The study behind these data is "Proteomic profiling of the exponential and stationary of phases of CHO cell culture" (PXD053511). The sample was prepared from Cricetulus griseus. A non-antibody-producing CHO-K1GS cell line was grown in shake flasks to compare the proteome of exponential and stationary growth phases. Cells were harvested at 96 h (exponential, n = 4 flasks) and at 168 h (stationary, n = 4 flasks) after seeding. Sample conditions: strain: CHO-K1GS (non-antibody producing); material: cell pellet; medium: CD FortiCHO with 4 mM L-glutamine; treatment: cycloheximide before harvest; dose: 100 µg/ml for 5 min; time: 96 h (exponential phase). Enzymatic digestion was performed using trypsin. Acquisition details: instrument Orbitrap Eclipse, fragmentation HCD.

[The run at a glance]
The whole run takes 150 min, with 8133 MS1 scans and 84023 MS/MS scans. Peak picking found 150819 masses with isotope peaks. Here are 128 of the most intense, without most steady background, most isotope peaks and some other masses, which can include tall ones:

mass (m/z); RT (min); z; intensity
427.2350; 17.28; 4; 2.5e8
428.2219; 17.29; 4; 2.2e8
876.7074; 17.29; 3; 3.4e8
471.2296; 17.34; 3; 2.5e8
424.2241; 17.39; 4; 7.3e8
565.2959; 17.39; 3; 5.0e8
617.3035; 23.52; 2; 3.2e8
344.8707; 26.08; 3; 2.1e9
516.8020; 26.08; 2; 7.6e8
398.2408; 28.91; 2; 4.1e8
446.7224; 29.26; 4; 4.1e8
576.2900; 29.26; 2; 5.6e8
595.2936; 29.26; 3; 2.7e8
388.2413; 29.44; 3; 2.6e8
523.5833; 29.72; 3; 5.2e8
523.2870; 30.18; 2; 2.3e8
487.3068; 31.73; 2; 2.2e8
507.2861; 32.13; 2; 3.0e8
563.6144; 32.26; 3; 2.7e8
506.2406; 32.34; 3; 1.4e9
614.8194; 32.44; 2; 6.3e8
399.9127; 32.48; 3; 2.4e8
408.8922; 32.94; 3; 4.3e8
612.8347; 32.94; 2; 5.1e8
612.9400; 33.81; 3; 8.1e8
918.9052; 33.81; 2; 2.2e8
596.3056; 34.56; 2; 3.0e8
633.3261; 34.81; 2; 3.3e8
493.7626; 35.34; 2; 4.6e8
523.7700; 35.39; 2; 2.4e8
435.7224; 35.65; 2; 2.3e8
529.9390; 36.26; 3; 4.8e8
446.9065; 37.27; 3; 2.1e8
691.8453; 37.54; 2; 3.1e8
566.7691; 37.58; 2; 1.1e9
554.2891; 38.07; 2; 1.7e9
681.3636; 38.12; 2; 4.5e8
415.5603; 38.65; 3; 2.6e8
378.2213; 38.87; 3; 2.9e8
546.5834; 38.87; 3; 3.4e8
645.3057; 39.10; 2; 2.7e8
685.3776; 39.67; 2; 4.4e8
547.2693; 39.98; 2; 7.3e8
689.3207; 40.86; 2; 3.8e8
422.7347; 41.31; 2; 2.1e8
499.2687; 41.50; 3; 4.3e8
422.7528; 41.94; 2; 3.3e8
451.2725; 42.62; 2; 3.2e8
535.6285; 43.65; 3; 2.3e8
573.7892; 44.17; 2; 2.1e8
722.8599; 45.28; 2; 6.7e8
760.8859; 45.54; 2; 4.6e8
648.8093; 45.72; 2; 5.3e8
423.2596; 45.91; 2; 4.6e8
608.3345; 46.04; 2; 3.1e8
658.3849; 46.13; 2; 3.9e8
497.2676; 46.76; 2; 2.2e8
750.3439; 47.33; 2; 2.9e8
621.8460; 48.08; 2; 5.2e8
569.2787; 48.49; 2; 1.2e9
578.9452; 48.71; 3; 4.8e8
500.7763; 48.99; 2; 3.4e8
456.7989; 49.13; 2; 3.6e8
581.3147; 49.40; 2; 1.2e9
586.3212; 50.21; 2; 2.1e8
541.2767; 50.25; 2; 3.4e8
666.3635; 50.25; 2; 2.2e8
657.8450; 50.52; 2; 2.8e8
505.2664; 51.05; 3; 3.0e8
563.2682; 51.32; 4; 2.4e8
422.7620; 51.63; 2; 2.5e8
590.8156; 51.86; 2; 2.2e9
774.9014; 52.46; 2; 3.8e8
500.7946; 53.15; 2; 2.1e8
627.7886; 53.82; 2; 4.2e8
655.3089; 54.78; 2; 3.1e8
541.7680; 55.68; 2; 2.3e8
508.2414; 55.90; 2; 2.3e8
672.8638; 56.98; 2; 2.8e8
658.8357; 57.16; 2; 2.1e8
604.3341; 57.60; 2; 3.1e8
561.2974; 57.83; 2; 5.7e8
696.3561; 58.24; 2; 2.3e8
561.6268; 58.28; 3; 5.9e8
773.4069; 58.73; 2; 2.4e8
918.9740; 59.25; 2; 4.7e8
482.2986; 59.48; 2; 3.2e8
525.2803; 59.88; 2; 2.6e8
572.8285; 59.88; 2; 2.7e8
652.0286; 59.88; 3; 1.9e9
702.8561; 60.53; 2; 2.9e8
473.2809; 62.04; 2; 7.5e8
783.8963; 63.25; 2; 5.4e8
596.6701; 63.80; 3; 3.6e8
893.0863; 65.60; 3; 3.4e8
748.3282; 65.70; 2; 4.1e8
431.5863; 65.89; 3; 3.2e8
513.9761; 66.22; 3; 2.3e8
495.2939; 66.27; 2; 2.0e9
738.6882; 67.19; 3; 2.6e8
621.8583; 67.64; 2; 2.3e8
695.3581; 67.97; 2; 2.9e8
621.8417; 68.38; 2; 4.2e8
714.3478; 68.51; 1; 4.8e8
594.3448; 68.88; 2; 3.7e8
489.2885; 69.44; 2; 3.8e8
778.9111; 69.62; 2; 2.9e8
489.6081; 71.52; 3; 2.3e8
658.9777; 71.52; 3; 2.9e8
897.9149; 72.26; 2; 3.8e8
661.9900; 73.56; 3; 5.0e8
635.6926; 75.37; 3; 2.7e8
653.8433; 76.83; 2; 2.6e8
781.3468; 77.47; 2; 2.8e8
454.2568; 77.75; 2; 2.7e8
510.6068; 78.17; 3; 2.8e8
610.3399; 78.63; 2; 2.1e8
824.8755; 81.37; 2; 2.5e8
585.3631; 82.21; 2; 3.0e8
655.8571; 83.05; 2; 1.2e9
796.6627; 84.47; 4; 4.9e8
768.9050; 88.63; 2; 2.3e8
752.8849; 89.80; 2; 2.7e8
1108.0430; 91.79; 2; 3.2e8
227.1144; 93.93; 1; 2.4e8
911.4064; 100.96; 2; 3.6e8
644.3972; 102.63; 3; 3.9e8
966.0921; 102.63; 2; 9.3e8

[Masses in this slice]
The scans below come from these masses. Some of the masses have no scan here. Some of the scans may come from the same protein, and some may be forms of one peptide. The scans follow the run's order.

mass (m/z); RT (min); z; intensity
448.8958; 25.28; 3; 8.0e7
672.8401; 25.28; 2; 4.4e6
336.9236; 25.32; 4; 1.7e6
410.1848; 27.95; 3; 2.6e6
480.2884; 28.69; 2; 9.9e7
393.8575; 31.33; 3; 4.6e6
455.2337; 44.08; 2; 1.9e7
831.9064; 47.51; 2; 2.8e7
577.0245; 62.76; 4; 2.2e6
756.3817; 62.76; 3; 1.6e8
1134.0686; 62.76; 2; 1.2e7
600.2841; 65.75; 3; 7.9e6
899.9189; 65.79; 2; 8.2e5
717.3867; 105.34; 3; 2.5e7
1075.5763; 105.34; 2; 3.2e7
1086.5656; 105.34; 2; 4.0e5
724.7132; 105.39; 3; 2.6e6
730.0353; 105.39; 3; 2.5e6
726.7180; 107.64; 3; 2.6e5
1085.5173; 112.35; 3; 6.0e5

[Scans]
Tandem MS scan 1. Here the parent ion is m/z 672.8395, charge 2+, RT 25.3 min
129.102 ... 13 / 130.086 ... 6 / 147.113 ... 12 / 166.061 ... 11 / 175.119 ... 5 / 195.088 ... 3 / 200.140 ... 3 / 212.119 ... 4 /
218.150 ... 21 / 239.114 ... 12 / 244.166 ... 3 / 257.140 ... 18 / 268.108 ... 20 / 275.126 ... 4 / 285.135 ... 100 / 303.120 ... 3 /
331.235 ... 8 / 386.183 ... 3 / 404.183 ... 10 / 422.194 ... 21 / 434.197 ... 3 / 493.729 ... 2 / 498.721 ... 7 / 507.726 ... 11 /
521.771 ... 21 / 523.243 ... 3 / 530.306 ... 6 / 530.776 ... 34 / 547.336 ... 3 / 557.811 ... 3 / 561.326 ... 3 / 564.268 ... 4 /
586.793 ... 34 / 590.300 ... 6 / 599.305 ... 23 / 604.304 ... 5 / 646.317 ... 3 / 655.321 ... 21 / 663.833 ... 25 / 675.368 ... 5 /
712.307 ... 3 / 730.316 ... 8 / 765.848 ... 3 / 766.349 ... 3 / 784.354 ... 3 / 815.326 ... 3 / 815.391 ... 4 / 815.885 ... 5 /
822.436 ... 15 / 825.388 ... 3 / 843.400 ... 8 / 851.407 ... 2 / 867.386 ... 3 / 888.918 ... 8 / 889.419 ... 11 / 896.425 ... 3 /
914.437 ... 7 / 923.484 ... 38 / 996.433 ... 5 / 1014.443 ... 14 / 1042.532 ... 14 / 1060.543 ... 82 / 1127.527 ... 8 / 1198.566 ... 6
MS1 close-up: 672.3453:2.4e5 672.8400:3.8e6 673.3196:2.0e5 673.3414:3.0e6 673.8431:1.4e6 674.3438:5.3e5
Likeliest peptide: FHHTFNTEIAK
Probability: 0.99
Lower-ranked matches: none close
From: Protein disulfide-isomerase (H671_8g19557, A0A061HWS2)
Peak labels: y1-H2O (129.102); y1-NH3 (130.086); y1 (147.113); y2-H2O (200.140); y2 (218.150); int(HT) (239.114); a2 (257.140); int(HH) (275.126); b2 (285.135); y3 (331.235); int(HTF) (386.183); b3-H2O (404.183); b3 (422.194); b7-H2O^2 (434.197); b8-H2O^2 (498.721); b8^2 (507.726); y9-H2O^2 (521.771); b4 (523.243); y9^2 (530.776); y5 (561.326); b9^2 (564.268); y10-H2O^2 (590.300); y10^2 (599.305); parent-H2O^2 (663.833); y6 (675.368); b6-H2O (766.349); b6 (784.354); y7 (822.436); b7-H2O (867.386); y8 (923.484); b8-H2O (996.433); b8 (1014.443); y9-H2O (1042.532); y9 (1060.543); b9 (1127.527); b10 (1198.566)

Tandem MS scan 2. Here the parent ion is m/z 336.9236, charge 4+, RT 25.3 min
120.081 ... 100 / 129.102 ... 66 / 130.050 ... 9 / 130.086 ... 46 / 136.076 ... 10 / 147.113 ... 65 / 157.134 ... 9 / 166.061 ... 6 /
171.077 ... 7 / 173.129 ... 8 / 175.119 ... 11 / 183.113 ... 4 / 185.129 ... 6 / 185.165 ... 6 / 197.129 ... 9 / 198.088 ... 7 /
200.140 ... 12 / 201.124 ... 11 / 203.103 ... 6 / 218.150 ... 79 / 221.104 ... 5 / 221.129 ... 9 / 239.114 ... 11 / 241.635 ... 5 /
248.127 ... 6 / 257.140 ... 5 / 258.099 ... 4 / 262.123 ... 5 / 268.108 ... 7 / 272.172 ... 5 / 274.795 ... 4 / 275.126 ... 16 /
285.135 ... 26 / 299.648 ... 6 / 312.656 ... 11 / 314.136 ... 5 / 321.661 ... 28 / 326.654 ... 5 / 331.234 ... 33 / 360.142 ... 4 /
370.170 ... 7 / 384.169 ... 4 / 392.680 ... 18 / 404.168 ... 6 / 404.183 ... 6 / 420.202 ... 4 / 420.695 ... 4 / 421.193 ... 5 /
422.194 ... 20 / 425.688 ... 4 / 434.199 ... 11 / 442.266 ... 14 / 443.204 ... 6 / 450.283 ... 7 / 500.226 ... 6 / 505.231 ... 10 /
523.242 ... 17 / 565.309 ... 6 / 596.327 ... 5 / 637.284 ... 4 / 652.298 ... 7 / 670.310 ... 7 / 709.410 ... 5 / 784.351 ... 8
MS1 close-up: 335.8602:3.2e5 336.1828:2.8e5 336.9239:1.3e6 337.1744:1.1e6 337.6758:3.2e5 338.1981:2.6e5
The same neutral mass as scan 1, in a different charge state and at about the same time. Recurring here: that scan's b2, b3, b4, b6, y1, y2 and y3.
Likeliest peptide: FHHTFNTEIAK
Probability: 0.99
Lower-ranked matches: none close
From: Protein disulfide-isomerase (H671_8g19557, A0A061HWS2)
Peak labels: imm. F (120.081); y1-H2O (129.102); y1-NH3 (130.086); y1 (147.113); int(IA-CO) (157.134); int(IA) (185.129); y2-H2O (200.140); y2-NH3 (201.124); y2 (218.150); int(HT-H2O) (221.104); int(HT) (239.114); a2 (257.140); b4^2 (262.123); int(HH) (275.126); b2 (285.135); b5-H2O^2 (326.654); y3 (331.234); b6-NH3^2 (384.169); b6^2 (392.680); b3-H2O (404.183); b3 (422.194); b7-H2O^2 (434.199); y4-H2O (442.266); b7^2 (443.204); int(HTFN) (500.226); b4-H2O (505.231); b4 (523.242); b5-H2O (652.298); b5 (670.310); b6 (784.351)

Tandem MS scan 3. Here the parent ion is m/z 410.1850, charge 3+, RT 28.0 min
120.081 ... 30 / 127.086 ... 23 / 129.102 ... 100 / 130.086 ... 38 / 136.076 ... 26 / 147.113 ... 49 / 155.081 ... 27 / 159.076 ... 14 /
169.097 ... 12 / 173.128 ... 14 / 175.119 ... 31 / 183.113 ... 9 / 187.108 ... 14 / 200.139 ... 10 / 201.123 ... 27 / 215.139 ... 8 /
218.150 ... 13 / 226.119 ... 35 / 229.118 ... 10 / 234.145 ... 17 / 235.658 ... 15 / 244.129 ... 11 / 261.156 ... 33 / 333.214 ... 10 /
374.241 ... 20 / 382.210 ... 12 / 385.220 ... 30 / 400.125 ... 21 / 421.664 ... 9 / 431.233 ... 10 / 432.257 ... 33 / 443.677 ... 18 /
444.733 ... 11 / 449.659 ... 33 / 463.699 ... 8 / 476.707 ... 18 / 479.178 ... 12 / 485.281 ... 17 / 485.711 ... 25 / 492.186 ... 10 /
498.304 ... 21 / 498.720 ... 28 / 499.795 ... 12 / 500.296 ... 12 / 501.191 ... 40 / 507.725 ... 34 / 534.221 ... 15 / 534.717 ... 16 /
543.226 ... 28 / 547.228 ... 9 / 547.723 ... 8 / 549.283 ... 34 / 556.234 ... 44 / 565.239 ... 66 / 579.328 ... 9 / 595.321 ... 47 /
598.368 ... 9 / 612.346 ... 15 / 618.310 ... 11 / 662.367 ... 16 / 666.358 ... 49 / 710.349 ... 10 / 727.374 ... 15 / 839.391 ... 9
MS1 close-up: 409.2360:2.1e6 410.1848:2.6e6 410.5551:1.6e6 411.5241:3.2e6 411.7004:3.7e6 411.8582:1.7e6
Likeliest peptide: VDATEQTDLAK, carrying a calcium ion in place of two protons (+37.947 Da) at an undetermined site
Probability: 0.40
Lower-ranked matches: none close
From: Protein disulfide-isomerase (H671_8g19557, A0A061HWS2), if the peptide is right
Peak labels: y1-H2O (129.102); y1-NH3 (130.086); y1 (147.113); a2 (187.108); y2-H2O (200.139); y2-NH3 (201.123); y2 (218.150); y8-NH3^2 (463.699); y9-H2O^2 (498.720); y9^2 (507.725); y10-H2O^2 (556.234); y10^2 (565.239)

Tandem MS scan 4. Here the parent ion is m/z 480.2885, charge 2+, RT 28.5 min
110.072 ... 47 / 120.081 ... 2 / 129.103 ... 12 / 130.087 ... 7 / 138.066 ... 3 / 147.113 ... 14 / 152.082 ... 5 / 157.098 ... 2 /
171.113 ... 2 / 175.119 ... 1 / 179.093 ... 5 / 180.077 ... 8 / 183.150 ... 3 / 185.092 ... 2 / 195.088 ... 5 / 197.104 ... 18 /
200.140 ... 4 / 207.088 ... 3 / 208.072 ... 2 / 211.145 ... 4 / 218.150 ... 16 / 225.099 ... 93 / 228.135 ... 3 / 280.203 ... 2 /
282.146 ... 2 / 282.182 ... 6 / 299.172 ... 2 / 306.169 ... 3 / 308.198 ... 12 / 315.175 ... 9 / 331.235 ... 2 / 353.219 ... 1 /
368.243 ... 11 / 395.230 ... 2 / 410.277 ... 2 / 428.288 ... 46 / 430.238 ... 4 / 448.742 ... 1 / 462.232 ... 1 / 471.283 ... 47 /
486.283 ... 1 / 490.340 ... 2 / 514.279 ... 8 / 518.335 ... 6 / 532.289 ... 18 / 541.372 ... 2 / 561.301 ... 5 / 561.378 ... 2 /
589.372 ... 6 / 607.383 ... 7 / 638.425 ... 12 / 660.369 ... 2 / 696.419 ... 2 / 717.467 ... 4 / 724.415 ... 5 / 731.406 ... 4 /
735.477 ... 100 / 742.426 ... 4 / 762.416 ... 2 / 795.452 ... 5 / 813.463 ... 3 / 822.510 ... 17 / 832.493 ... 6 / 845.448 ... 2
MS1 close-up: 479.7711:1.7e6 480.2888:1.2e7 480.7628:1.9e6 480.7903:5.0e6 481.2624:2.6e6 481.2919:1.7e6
Likeliest peptide: HSPPIPLAK
Probability: 0.99
Lower-ranked matches: none close
From: Protein disulfide-isomerase (H671_8g19557, A0A061HWS2)
Peak labels: imm. H (110.072); y1-H2O (129.103); y1-NH3 (130.087); y1 (147.113); int(SP-CO) (157.098); int(PI-CO) (183.150); int(SP) (185.092); a2 (197.104); y2-H2O (200.140); b2-H2O (207.088); int(PI) (211.145); y2 (218.150); b2 (225.099); int(SPP) (282.146); int(PLA) (282.182); b6-H2O^2 (306.169); int(PPI) (308.198); b6^2 (315.175); y3 (331.235); y7^2 (368.243); int(SPPI) (395.230); y4-H2O (410.277); y4 (428.288); parent-H2O^2 (471.283); b5-H2O (514.279); int(PPIPL) (518.335); b5 (532.289); y5 (541.372); int(PPIPLA) (589.372); y6 (638.425); b7-H2O (724.415); y7 (735.477); b7 (742.426); b8-H2O (795.452); b8 (813.463); y8 (822.510)

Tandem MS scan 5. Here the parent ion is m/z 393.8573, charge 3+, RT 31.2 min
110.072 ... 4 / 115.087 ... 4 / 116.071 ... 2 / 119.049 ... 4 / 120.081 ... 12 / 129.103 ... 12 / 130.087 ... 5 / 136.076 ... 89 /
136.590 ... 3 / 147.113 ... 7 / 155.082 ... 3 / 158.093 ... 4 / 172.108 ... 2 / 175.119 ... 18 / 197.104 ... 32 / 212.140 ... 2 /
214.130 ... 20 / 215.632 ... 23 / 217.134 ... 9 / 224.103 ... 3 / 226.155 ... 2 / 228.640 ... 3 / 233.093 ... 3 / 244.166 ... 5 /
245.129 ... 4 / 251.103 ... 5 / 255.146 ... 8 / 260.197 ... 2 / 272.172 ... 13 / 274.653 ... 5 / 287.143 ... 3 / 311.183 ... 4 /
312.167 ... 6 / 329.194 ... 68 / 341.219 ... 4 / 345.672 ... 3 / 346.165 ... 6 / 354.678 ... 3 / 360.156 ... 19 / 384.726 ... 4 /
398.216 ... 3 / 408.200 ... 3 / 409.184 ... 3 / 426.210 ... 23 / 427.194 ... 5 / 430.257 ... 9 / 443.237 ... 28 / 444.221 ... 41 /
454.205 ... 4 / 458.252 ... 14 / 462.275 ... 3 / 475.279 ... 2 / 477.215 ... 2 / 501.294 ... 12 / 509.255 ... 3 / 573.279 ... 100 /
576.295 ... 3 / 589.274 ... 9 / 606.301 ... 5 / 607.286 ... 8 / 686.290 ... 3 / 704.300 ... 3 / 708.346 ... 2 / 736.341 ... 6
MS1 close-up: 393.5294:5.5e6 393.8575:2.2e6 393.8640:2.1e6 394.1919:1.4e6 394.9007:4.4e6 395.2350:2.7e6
Likeliest peptide: GRPFDYN[Deamidated]GPR
Probability: 0.99
Lower-ranked matches: none close
From: Protein disulfide-isomerase (H671_8g19557, A0A061HWS2)
Peak labels: imm. F (120.081); imm. Y (136.076); y2^2 (136.590); int(GP) (155.082); y1-NH3 (158.093); y1 (175.119); b2-NH3 (197.104); b2 (214.130); int(PF-CO) (217.134); int(PF) (245.129); y2-NH3 (255.146); y2 (272.172); b5^2 (287.143); b3 (311.183); y3-NH3 (312.167); y3 (329.194); int(PFD) (360.156); y4-H2O (426.210); y4-NH3 (427.194); a4 (430.257); y4 (444.221); b4 (458.252); b5 (573.279); y5 (607.286); y6-H2O (704.300); a6 (708.346); b6 (736.341)

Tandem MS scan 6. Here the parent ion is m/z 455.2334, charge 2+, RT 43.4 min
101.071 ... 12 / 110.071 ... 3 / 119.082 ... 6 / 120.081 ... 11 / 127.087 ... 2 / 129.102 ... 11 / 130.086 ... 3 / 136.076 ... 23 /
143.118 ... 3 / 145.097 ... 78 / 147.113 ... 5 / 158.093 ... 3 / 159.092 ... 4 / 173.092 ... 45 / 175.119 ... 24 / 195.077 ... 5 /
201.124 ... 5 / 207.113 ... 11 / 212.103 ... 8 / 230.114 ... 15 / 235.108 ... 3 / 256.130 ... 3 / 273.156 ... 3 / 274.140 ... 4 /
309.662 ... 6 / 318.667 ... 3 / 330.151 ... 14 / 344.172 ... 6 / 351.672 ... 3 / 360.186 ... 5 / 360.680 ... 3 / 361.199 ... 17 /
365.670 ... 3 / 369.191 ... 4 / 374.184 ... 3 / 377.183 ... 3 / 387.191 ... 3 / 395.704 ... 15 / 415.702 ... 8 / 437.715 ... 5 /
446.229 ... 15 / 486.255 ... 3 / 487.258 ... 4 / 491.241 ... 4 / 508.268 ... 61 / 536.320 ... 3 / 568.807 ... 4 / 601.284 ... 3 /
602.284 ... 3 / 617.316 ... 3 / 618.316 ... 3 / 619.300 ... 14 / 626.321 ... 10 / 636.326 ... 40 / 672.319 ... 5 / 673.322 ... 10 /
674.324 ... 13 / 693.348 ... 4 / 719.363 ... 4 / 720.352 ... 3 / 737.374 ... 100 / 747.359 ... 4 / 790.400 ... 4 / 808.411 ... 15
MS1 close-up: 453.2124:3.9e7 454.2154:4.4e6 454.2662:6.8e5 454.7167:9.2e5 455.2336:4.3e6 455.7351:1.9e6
Likeliest peptide: TATQFWR
Probability: 0.99
Lower-ranked matches: none close
From: Protein disulfide-isomerase (H671_8g19557, A0A061HWS2)
Peak labels: imm. Q (101.071); imm. F (120.081); a2 (145.097); y1-NH3 (158.093); imm. W (159.092); b2 (173.092); y1 (175.119); int(TQ-H2O) (212.103); int(TQ) (230.114); b3-H2O (256.130); b3 (274.140); y4^2 (318.667); y2-NH3 (344.172); y5-H2O^2 (360.186); y5-NH3^2 (360.680); y2 (361.199); y5^2 (369.191); int(TQF) (377.183); y6-H2O^2 (395.704); parent-H2O^2 (446.229); y3-NH3 (491.241); y3 (508.268); y4-H2O (618.316); y4-NH3 (619.300); y4 (636.326); y5-H2O (719.363); y5-NH3 (720.352); y5 (737.374); y6-H2O (790.400); y6 (808.411)

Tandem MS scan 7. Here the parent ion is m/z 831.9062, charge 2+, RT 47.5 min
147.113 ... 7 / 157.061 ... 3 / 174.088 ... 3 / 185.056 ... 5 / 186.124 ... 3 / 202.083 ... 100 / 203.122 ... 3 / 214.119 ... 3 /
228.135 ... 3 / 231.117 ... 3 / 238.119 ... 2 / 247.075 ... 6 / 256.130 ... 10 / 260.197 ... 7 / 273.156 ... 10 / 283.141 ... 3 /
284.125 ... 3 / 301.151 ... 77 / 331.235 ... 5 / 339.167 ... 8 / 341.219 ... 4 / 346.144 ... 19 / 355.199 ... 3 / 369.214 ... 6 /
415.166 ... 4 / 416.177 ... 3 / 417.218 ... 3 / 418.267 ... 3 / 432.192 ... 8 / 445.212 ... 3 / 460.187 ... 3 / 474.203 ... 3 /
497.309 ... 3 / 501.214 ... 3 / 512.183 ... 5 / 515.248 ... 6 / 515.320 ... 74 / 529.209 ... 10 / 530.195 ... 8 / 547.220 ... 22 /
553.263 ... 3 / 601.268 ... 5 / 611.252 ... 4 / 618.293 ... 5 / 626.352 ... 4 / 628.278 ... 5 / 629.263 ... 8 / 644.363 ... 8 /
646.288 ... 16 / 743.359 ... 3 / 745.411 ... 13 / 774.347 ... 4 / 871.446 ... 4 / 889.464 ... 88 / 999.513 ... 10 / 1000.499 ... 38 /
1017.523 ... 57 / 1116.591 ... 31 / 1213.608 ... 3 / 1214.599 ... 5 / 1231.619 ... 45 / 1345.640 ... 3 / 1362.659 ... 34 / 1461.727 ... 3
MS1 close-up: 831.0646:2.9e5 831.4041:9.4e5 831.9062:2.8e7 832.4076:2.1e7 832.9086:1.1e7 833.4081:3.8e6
Likeliest peptide: SNVMDVQGSTEPSAIK
Probability: 0.99
Lower-ranked matches: none close
From: Protein disulfide-isomerase (H671_8g19557, A0A061HWS2)
Peak labels: y1 (147.113); a2 (174.088); b2-NH3 (185.056); int(NV-CO) (186.124); b2 (202.083); int(VM-CO) (203.122); int(NV) (214.119); int(VQ) (228.135); int(VM) (231.117); int(PSA-H2O) (238.119); int(MD) (247.075); int(PSA) (256.130); y2 (260.197); a3 (273.156); b3-H2O (283.141); b3-NH3 (284.125); b3 (301.151); y3 (331.235); int(VMD) (346.144); int(PSAI) (369.214); b4-NH3 (415.166); y4 (418.267); b4 (432.192); int(VMDV) (445.212); int(NVMD) (460.187); int(MDVQ) (474.203); y5-H2O (497.309); y5 (515.320); b5-H2O (529.209); b5-NH3 (530.195); b5 (547.220); a6 (618.293); y6-H2O (626.352); b6-H2O (628.278); b6-NH3 (629.263); y6 (644.363); b6 (646.288); y7 (745.411); b7 (774.347); y9-H2O (871.446); y9 (889.464); y10-H2O (999.513); y10-NH3 (1000.499); y10 (1017.523); y11 (1116.591); y12-H2O (1213.608); y12-NH3 (1214.599); y12 (1231.619); y13-NH3 (1345.640); y13 (1362.659); y14 (1461.727)

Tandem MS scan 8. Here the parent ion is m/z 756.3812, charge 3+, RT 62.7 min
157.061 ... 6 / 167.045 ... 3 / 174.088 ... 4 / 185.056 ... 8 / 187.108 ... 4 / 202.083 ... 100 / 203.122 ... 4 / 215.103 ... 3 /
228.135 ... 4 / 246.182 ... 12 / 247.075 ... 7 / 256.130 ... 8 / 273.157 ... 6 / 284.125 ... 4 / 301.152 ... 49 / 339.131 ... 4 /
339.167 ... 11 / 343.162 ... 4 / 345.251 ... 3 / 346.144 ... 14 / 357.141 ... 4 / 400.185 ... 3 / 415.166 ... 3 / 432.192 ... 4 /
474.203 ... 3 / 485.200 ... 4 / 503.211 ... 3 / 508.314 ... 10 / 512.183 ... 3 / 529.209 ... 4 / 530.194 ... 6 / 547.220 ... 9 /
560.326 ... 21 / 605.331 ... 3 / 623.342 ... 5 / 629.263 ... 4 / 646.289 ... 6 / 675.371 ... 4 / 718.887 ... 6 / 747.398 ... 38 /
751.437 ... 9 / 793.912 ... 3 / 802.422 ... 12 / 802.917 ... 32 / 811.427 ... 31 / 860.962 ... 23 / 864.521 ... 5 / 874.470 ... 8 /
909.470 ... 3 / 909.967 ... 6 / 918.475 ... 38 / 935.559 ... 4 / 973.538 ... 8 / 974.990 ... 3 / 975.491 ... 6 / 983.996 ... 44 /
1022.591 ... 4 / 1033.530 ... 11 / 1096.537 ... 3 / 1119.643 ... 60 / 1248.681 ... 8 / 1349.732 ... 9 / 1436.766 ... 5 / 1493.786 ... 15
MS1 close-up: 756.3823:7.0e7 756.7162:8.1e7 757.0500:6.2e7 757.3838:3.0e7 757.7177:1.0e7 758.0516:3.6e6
Compared with scan 7, the neutral mass is about 604.32 Da heavier. The peaks in common include that scan's b2, b3, b4, b5 and b6. Shifted by that mass: that scan's y1 to 751.437 (y6 here), y2 to 864.521 (y7 here), y3 to 935.559 (y8 here), y4 to 1022.591 (y9 here), y5 to 1119.643 (y10 here).
Likeliest peptide: SNVMDVQGSTEPSAIKDYVVK
Probability: 0.99
Lower-ranked matches: none close
From: Protein disulfide-isomerase (H671_8g19557, A0A061HWS2)
Peak labels: a2 (174.088); b2-NH3 (185.056); int(DV-CO) (187.108); b2 (202.083); int(DV) (215.103); int(VQ) (228.135); y2 (246.182); int(MD) (247.075); int(PSA) (256.130); a3 (273.157); b3-NH3 (284.125); b3 (301.152); int(DVQ) (343.162); y3 (345.251); int(VMD) (346.144); int(DVQG) (400.185); b4-NH3 (415.166); b4 (432.192); int(MDVQ) (474.203); y4 (508.314); b5-H2O (529.209); b5-NH3 (530.194); b5 (547.220); y10^2 (560.326); y5-H2O (605.331); y5 (623.342); b6-NH3 (629.263); b6 (646.289); y12^2 (675.371); y13^2 (718.887); y14^2 (747.398); y6 (751.437); y15-H2O^2 (802.422); y15-NH3^2 (802.917); y15^2 (811.427); y16^2 (860.962); y7 (864.521); y17-H2O^2 (909.470); y17-NH3^2 (909.967); y17^2 (918.475); y8 (935.559); y18-H2O^2 (974.990); y18-NH3^2 (975.491); y18^2 (983.996); y9 (1022.591); y19^2 (1033.530); y10 (1119.643); y11 (1248.681); y12 (1349.732); y13 (1436.766); y14 (1493.786)

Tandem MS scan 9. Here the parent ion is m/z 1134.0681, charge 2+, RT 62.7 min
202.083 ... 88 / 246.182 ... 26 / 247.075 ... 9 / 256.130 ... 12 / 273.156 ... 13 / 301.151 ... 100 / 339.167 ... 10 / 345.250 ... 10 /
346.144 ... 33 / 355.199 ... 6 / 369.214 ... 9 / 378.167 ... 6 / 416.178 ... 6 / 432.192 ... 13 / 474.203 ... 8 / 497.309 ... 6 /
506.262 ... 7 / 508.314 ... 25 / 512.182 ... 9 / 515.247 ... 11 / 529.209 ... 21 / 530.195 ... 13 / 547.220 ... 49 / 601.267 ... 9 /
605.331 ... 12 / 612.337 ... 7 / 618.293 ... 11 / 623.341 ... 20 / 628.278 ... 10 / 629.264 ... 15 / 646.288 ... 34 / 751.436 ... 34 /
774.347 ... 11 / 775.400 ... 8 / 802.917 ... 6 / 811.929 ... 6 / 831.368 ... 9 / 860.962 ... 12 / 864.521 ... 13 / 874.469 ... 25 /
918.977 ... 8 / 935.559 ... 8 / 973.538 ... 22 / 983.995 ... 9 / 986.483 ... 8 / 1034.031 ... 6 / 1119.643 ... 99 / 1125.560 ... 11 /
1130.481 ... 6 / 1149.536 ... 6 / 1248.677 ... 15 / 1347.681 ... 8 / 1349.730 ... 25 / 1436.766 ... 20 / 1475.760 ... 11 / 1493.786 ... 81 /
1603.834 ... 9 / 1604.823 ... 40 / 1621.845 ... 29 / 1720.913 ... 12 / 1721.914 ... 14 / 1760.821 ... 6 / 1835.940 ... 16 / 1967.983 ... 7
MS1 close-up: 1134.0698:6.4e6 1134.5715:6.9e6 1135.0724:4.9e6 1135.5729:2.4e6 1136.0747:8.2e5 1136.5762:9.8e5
The same neutral mass as scan 8, in a different charge state and at about the same time. The peaks in common include that scan's y8, y10, y11, y12, y13, y14, y16^2 and y18^2.
Likeliest peptide: SNVMDVQGSTEPSAIKDYVVK
Probability: 0.99
Lower-ranked matches: none close
From: Protein disulfide-isomerase (H671_8g19557, A0A061HWS2)
Peak labels: b2 (202.083); y2 (246.182); int(MD) (247.075); int(PSA) (256.130); a3 (273.156); b3 (301.151); y3 (345.250); int(VMD) (346.144); int(PSAI) (369.214); int(DYV) (378.167); b4 (432.192); int(MDVQ) (474.203); int(PSAIK) (497.309); int(KDYV) (506.262); y4 (508.314); b5-H2O (529.209); b5-NH3 (530.195); b5 (547.220); y5-H2O (605.331); int(PSAIKD) (612.337); a6 (618.293); y5 (623.341); b6-H2O (628.278); b6-NH3 (629.264); b6 (646.288); y6 (751.436); b7 (774.347); y15-NH3^2 (802.917); b8 (831.368); y16^2 (860.962); y7 (864.521); y8 (935.559); y18^2 (983.995); y10 (1119.643); parent-NH3^2 (1125.560); b11-H2O (1130.481); y11 (1248.677); y12 (1349.730); y13 (1436.766); y14 (1493.786); y15-H2O (1603.834); y15-NH3 (1604.823); y15 (1621.845); y16 (1720.913); y16 13C (1721.914); y17 (1835.940)

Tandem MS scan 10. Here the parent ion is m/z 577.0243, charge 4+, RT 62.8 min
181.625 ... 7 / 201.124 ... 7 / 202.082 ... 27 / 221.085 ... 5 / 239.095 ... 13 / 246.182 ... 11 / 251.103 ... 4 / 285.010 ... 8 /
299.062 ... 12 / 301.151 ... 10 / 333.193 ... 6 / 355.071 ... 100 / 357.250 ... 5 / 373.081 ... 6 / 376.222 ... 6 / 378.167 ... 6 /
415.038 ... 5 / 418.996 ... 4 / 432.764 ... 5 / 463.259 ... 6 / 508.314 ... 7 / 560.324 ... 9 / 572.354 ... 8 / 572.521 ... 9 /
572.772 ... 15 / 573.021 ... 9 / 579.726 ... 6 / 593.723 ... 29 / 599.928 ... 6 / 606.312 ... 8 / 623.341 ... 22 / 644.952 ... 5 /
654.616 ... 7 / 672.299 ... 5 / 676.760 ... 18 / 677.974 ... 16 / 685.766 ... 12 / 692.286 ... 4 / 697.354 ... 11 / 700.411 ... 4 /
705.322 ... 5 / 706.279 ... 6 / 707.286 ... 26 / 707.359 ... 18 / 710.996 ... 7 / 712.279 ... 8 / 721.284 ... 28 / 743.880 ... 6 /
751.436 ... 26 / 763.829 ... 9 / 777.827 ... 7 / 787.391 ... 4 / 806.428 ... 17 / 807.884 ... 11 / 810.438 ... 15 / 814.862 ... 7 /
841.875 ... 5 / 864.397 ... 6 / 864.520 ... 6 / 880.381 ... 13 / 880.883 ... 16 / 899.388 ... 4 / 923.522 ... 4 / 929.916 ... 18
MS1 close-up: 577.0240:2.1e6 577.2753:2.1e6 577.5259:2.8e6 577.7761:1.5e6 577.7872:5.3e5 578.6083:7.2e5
Likeliest peptide: SNVMDVQGSTEPSAIKDYVVK + a calcium ion in place of two protons (+37.947 Da) (site open)
Probability: 0.40
Lower-ranked matches: none close
From: Protein disulfide-isomerase (H671_8g19557, A0A061HWS2), if the peptide is right
Peak labels: b2 (202.082); y2 (246.182); b3 (301.151); y6^2 (376.222); int(DYV) (378.167); y7^2 (432.764); y4 (508.314); y10^2 (560.324); parent-H2O^4 (572.521); parent-NH3^4 (572.772); parent-NH3^4 13C (573.021); y5-NH3 (606.312); y5 (623.341); y6 (751.436); b16^2 (841.875); y7 (864.520); b17^2 (899.388)

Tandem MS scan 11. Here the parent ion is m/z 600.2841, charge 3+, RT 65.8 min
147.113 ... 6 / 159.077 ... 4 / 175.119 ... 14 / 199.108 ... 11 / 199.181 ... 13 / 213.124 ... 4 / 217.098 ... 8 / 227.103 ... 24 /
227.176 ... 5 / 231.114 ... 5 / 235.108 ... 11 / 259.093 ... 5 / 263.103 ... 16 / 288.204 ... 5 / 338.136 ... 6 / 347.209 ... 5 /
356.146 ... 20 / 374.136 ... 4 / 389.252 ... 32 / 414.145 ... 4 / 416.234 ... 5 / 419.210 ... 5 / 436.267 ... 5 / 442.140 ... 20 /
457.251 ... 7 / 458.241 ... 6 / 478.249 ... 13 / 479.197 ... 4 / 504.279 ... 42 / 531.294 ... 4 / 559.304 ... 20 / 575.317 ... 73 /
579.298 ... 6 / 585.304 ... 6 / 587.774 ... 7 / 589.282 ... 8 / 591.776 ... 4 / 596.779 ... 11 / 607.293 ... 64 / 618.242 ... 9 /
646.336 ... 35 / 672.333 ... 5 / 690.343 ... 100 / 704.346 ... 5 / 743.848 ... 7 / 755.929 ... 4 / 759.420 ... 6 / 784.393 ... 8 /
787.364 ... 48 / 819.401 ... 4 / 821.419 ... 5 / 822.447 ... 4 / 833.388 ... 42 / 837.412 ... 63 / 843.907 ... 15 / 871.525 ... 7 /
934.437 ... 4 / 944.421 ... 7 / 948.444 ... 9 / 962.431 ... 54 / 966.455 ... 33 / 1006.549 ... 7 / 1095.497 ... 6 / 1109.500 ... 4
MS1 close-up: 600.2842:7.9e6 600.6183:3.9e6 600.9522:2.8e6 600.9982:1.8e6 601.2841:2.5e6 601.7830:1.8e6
Likeliest peptide: KFAMEPEEFDADTLR
Probability: 0.99
Lower-ranked matches: none close
From: Protein disulfide-isomerase (H671_8g19557, A0A061HWS2)
Peak labels: y1 (175.119); int(EP-CO) (199.108); int(EP) (227.103); b4-NH3^2 (231.114); int(FD-CO) (235.108); int(EE) (259.093); int(FD) (263.103); y2 (288.204); int(EPE-H2O) (338.136); b3 (347.209); int(EPE) (356.146); y3 (389.252); y7^2 (419.210); b4 (478.249); int(FAME) (479.197); y4 (504.279); y5 (575.317); a5 (579.298); y10-H2O^2 (587.774); b5-H2O (589.282); y10^2 (596.779); b5 (607.293); int(PEEFD) (618.242); y6-H2O (672.333); y6 (690.343); b6 (704.346); y7-H2O (819.401); b7 (833.388); y7 (837.412); a8 (934.437); b8-H2O (944.421); y8-H2O (948.444); b8 (962.431); y8 (966.455); y9 (1095.497); b9 (1109.500)

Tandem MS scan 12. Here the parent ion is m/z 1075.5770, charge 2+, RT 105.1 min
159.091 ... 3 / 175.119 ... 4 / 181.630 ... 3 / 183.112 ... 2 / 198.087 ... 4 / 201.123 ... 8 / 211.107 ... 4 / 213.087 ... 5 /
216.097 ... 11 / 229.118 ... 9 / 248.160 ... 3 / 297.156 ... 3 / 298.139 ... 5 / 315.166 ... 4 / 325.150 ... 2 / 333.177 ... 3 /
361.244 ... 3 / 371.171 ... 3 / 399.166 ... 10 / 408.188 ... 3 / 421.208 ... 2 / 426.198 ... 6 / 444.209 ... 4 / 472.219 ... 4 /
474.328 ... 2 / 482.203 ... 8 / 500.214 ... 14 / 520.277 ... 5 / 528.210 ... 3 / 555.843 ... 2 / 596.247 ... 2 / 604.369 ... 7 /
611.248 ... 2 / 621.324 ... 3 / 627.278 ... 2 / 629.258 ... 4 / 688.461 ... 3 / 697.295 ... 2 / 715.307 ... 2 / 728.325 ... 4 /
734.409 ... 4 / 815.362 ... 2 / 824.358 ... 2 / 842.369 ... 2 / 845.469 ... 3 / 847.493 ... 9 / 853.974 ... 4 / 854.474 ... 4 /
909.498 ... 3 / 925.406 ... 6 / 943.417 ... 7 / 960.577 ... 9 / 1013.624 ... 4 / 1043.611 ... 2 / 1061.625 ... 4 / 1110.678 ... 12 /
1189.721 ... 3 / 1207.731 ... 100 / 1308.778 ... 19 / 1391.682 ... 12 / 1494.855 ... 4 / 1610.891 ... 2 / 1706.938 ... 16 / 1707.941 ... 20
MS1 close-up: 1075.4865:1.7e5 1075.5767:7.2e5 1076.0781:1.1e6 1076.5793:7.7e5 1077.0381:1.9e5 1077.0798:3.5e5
Likeliest peptide: EVSQPDWTPPPEVTLLLTK
Probability: 0.99
Lower-ranked matches: none close
From: Protein disulfide-isomerase (H671_8g19557, A0A061HWS2)
Peak labels: imm. W (159.091); int(SQ-H2O) (198.087); a2 (201.123); b2-H2O (211.107); int(PD) (213.087); int(SQ) (216.097); b2 (229.118); y2 (248.160); int(VSQ-H2O) (297.156); b3-H2O (298.139); int(VSQ) (315.166); y3 (361.244); int(PDW) (399.166); int(PPPE) (421.208); b4-H2O (426.198); b4 (444.209); y4 (474.328); int(PDWT) (500.214); int(PPPEV) (520.277); y10^2 (555.843); y11^2 (604.369); int(PPPEVT) (621.324); y6 (688.461); b7-H2O (824.358); b7 (842.369); y15^2 (853.974); y15^2 13C (854.474); b8-H2O (925.406); b8 (943.417); y9 (1013.624); y10 (1110.678); y11-H2O (1189.721); y11 (1207.731); y12 (1308.778); y13 (1494.855); y15 (1706.938); y15 13C (1707.941)

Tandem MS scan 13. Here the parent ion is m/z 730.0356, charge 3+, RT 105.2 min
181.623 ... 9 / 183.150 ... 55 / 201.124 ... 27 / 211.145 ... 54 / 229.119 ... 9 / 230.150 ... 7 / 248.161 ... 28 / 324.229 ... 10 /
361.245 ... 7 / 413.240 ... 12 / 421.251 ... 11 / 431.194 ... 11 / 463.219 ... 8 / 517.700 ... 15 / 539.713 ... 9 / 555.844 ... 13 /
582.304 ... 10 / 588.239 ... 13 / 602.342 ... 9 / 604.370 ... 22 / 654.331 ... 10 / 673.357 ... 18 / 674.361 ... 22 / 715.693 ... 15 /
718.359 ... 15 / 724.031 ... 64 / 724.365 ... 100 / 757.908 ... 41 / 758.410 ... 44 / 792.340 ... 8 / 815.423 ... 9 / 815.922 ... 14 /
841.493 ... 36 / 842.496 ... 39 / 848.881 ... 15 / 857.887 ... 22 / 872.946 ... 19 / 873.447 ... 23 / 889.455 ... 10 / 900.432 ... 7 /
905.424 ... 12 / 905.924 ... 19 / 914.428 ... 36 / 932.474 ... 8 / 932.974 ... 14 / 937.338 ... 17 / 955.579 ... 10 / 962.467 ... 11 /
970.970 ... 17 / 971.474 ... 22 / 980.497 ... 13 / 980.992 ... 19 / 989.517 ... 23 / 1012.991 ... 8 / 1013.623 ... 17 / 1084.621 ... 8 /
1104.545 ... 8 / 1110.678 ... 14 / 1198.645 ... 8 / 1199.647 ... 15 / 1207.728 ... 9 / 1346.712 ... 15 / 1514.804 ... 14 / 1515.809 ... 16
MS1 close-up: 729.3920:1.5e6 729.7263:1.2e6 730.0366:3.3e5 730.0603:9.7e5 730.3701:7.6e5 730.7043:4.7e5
Likeliest peptide: EVSQPDWTPPPEVTLLLTK plus a calcium ion in place of two protons (+37.947 Da), site not determined
Probability: 0.40
Lower-ranked matches: none close
From: Protein disulfide-isomerase (H671_8g19557, A0A061HWS2), if the peptide is right
Peak labels: a2 (201.124); b2 (229.119); y2-H2O (230.150); y2 (248.161); y3 (361.245); y10^2 (555.844); y11^2 (604.370); parent-H2O^3 (724.031); parent-NH3^3 (724.365); y14-H2O^2 (815.423); y14-H2O^2 13C (815.922); y15^2 (872.946); y15^2 13C (873.447); y17^2 (980.497); y17^2 13C (980.992); y9 (1013.623); y10 (1110.678); y11 (1207.728)

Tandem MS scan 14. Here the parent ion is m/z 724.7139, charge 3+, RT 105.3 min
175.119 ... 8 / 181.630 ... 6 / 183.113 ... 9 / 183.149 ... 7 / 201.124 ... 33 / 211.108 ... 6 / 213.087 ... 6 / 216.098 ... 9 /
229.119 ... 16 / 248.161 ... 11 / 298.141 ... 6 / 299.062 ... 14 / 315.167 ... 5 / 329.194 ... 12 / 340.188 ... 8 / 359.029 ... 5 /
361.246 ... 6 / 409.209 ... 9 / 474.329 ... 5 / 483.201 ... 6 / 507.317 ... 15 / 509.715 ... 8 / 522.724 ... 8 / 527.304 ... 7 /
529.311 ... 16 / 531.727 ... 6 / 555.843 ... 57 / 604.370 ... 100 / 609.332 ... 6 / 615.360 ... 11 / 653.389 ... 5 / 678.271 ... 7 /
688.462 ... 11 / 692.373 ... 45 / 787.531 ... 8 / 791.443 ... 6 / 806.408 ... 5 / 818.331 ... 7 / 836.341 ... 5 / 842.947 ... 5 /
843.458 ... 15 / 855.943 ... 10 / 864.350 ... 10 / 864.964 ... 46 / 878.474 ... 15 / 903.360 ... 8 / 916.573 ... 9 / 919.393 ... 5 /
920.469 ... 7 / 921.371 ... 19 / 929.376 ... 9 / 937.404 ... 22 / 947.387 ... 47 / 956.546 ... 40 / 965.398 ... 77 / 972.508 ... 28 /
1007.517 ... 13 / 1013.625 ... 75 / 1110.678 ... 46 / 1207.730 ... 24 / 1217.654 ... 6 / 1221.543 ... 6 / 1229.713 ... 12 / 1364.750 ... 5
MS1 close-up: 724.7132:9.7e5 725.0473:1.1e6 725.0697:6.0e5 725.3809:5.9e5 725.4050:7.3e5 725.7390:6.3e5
Against scan 12, the neutral mass is about 21.98 Da heavier. Shared peaks include scan 12's y3, y4, y6, y9, y10, y10^2, y11 and y11^2. Shifted by that mass, divided by the ion's charge: that scan's b7 to 864.350, b8 to 965.398, y15^2 to 864.964.
Likeliest peptide: EVSQPDWTPPPEVTLLLTK + a sodium ion in place of a proton (+21.982 Da) (site open)
Probability: 0.90
Lower-ranked matches: none close
From: Protein disulfide-isomerase (H671_8g19557, A0A061HWS2)
Peak labels: a2 (201.124); b2-H2O (211.108); int(SQ) (216.098); b2 (229.119); y2 (248.161); b3-H2O (298.141); int(VSQ) (315.167); y3 (361.246); y4 (474.329); y9^2 (507.317); y10^2 (555.843); y11^2 (604.370); int(PEVTLL) (653.389); b6 (678.271); y6 (688.462); y7 (787.531); b7 (864.350); y15^2 (864.964); y8 (916.573); a8 (937.404); b8-H2O (947.387); b8 (965.398); y17^2 (972.508); y9 (1013.625); y10 (1110.678); y11 (1207.730)

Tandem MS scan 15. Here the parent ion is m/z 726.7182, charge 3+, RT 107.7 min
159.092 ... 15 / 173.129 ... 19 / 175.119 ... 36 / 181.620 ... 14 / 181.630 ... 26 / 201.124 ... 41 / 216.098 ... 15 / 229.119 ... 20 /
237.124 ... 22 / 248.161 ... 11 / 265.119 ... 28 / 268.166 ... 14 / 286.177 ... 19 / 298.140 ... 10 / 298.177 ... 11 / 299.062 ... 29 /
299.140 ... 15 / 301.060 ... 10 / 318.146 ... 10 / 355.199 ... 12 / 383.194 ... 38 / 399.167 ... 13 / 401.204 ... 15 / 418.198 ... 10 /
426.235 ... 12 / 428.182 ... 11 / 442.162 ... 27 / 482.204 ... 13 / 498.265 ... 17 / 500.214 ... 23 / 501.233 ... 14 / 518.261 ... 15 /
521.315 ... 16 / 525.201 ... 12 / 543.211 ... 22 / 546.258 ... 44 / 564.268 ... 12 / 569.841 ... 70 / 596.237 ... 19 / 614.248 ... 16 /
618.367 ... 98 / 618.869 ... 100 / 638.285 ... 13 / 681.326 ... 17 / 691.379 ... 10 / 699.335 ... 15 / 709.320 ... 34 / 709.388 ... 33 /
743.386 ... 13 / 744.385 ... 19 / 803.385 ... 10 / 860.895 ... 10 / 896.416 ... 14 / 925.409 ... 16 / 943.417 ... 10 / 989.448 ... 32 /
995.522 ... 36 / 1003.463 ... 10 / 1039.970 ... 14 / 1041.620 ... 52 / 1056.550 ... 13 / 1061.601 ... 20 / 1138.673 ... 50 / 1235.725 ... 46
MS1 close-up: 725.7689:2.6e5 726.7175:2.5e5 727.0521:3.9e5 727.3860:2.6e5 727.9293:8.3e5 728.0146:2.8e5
Likeliest peptide: EVSQPDWTPPPEVT[Formyl]LLLTK
Probability: 0.35
Lower-ranked matches: none close
From: Protein disulfide-isomerase (H671_8g19557, A0A061HWS2), if the peptide is right
Peak labels: imm. W (159.092); a2 (201.124); b2 (229.119); y2 (248.161); b3-H2O (298.140); int(PDW) (399.167); int(SQPD) (428.182); int(PDWT) (500.214); y9^2 (521.315); y10^2 (569.841); y11^2 (618.367); y11^2 13C (618.869); b6-H2O (638.285); b8-H2O (925.409); b8 (943.417); y9 (1041.620); y10 (1138.673); y11 (1235.725)

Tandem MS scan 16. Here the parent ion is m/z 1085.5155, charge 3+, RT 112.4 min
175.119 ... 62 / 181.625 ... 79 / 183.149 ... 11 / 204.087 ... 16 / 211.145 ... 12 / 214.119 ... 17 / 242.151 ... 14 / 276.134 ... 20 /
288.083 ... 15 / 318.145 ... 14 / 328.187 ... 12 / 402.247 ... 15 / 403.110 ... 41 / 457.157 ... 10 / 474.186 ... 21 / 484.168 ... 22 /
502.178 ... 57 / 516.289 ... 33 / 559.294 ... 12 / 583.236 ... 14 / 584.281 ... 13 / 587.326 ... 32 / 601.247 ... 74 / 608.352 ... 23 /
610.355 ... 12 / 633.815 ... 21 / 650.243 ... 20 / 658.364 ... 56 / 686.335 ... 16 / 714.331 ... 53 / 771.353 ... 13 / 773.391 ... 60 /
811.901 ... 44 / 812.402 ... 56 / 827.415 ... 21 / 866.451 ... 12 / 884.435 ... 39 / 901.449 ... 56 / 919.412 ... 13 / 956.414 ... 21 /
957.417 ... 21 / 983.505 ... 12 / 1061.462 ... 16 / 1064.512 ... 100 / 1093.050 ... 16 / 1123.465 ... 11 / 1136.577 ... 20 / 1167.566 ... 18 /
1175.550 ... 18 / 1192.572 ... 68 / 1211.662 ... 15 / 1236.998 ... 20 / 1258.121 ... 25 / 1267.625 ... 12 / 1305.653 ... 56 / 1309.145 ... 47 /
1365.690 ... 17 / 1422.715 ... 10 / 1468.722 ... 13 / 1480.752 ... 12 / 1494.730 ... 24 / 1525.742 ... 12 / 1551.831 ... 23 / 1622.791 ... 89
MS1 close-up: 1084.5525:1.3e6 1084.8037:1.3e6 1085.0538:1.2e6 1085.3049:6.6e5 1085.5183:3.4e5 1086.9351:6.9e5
Likeliest peptide: DGDDVVIIGVFQGDSDPGYLQYQDAANNLR
Probability: 0.99
Lower-ranked matches: none close
From: Protein disulfide-isomerase (H671_8g19557, A0A061HWS2)
Peak labels: y1 (175.119); int(LQ) (242.151); int(FQ) (276.134); b3 (288.083); int(PGY) (318.145); y3 (402.247); b4 (403.110); a5 (474.186); b5-H2O (484.168); b5 (502.178); y4 (516.289); b6-H2O (583.236); y5 (587.326); b6 (601.247); y6 (658.364); a7 (686.335); b7 (714.331); y7 (773.391); y14^2 (811.901); y14^2 13C (812.402); b8 (827.415); b9 (884.435); y8 (901.449); b10 (983.505); y9 (1064.512); y10-NH3 (1175.550); y10 (1192.572); y11 (1305.653); y12 (1468.722); y13 (1525.742); y14 (1622.791)

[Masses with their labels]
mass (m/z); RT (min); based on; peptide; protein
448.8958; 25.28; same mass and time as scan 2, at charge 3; FHHTFNTEIAK; Protein disulfide-isomerase (A0A061HWS2)
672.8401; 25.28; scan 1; FHHTFNTEIAK; Protein disulfide-isomerase (A0A061HWS2)
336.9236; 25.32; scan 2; FHHTFNTEIAK; Protein disulfide-isomerase (A0A061HWS2)
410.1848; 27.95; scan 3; VDATEQTDLAK and a calcium ion in place of two protons (+37.947 Da), position not fixed by the fragments (only a guess); Protein disulfide-isomerase (A0A061HWS2), if the peptide is right
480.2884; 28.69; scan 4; HSPPIPLAK; Protein disulfide-isomerase (A0A061HWS2)
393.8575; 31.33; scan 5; GRPFDYN[Deamidated]GPR; Protein disulfide-isomerase (A0A061HWS2)
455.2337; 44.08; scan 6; TATQFWR; Protein disulfide-isomerase (A0A061HWS2)
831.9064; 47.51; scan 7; SNVMDVQGSTEPSAIK; Protein disulfide-isomerase (A0A061HWS2)
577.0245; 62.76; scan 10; SNVMDVQGSTEPSAIKDYVVK plus a calcium ion in place of two protons (+37.947 Da), site not determined (only a guess); Protein disulfide-isomerase (A0A061HWS2), if the peptide is right
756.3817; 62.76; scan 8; SNVMDVQGSTEPSAIKDYVVK; Protein disulfide-isomerase (A0A061HWS2)
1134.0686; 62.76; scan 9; SNVMDVQGSTEPSAIKDYVVK; Protein disulfide-isomerase (A0A061HWS2)
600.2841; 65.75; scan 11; KFAMEPEEFDADTLR; Protein disulfide-isomerase (A0A061HWS2)
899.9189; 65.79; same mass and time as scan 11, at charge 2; KFAMEPEEFDADTLR; Protein disulfide-isomerase (A0A061HWS2)
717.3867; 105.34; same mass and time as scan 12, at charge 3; EVSQPDWTPPPEVTLLLTK; Protein disulfide-isomerase (A0A061HWS2)
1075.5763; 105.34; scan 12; EVSQPDWTPPPEVTLLLTK; Protein disulfide-isomerase (A0A061HWS2)
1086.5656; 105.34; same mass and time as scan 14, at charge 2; EVSQPDWTPPPEVTLLLTK, carrying a sodium ion in place of a proton (+21.982 Da) at an undetermined site; Protein disulfide-isomerase (A0A061HWS2)
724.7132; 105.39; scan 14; EVSQPDWTPPPEVTLLLTK and a sodium ion in place of a proton (+21.982 Da), position not fixed by the fragments; Protein disulfide-isomerase (A0A061HWS2)
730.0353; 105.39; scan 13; EVSQPDWTPPPEVTLLLTK plus a calcium ion in place of two protons (+37.947 Da), site not determined (only a guess); Protein disulfide-isomerase (A0A061HWS2), if the peptide is right
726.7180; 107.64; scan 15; EVSQPDWTPPPEVT[Formyl]LLLTK (only a guess); Protein disulfide-isomerase (A0A061HWS2), if the peptide is right
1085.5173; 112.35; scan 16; DGDDVVIIGVFQGDSDPGYLQYQDAANNLR; Protein disulfide-isomerase (A0A061HWS2)

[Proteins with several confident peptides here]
- Scans 1, 2, 4, 5, 6, 7, 8, 9, 11, 12, 14 and 16: 9 peptides of Protein disulfide-isomerase (H671_8g19557, A0A061HWS2). These scans cover residues 891-909, 951-959, 986-995, 1027-1056, 1061-1071, 1096-1116, 1154-1160 and 1210-1224 of its 1370 residues. Scans 3, 10, 13 and 15 may belong here too.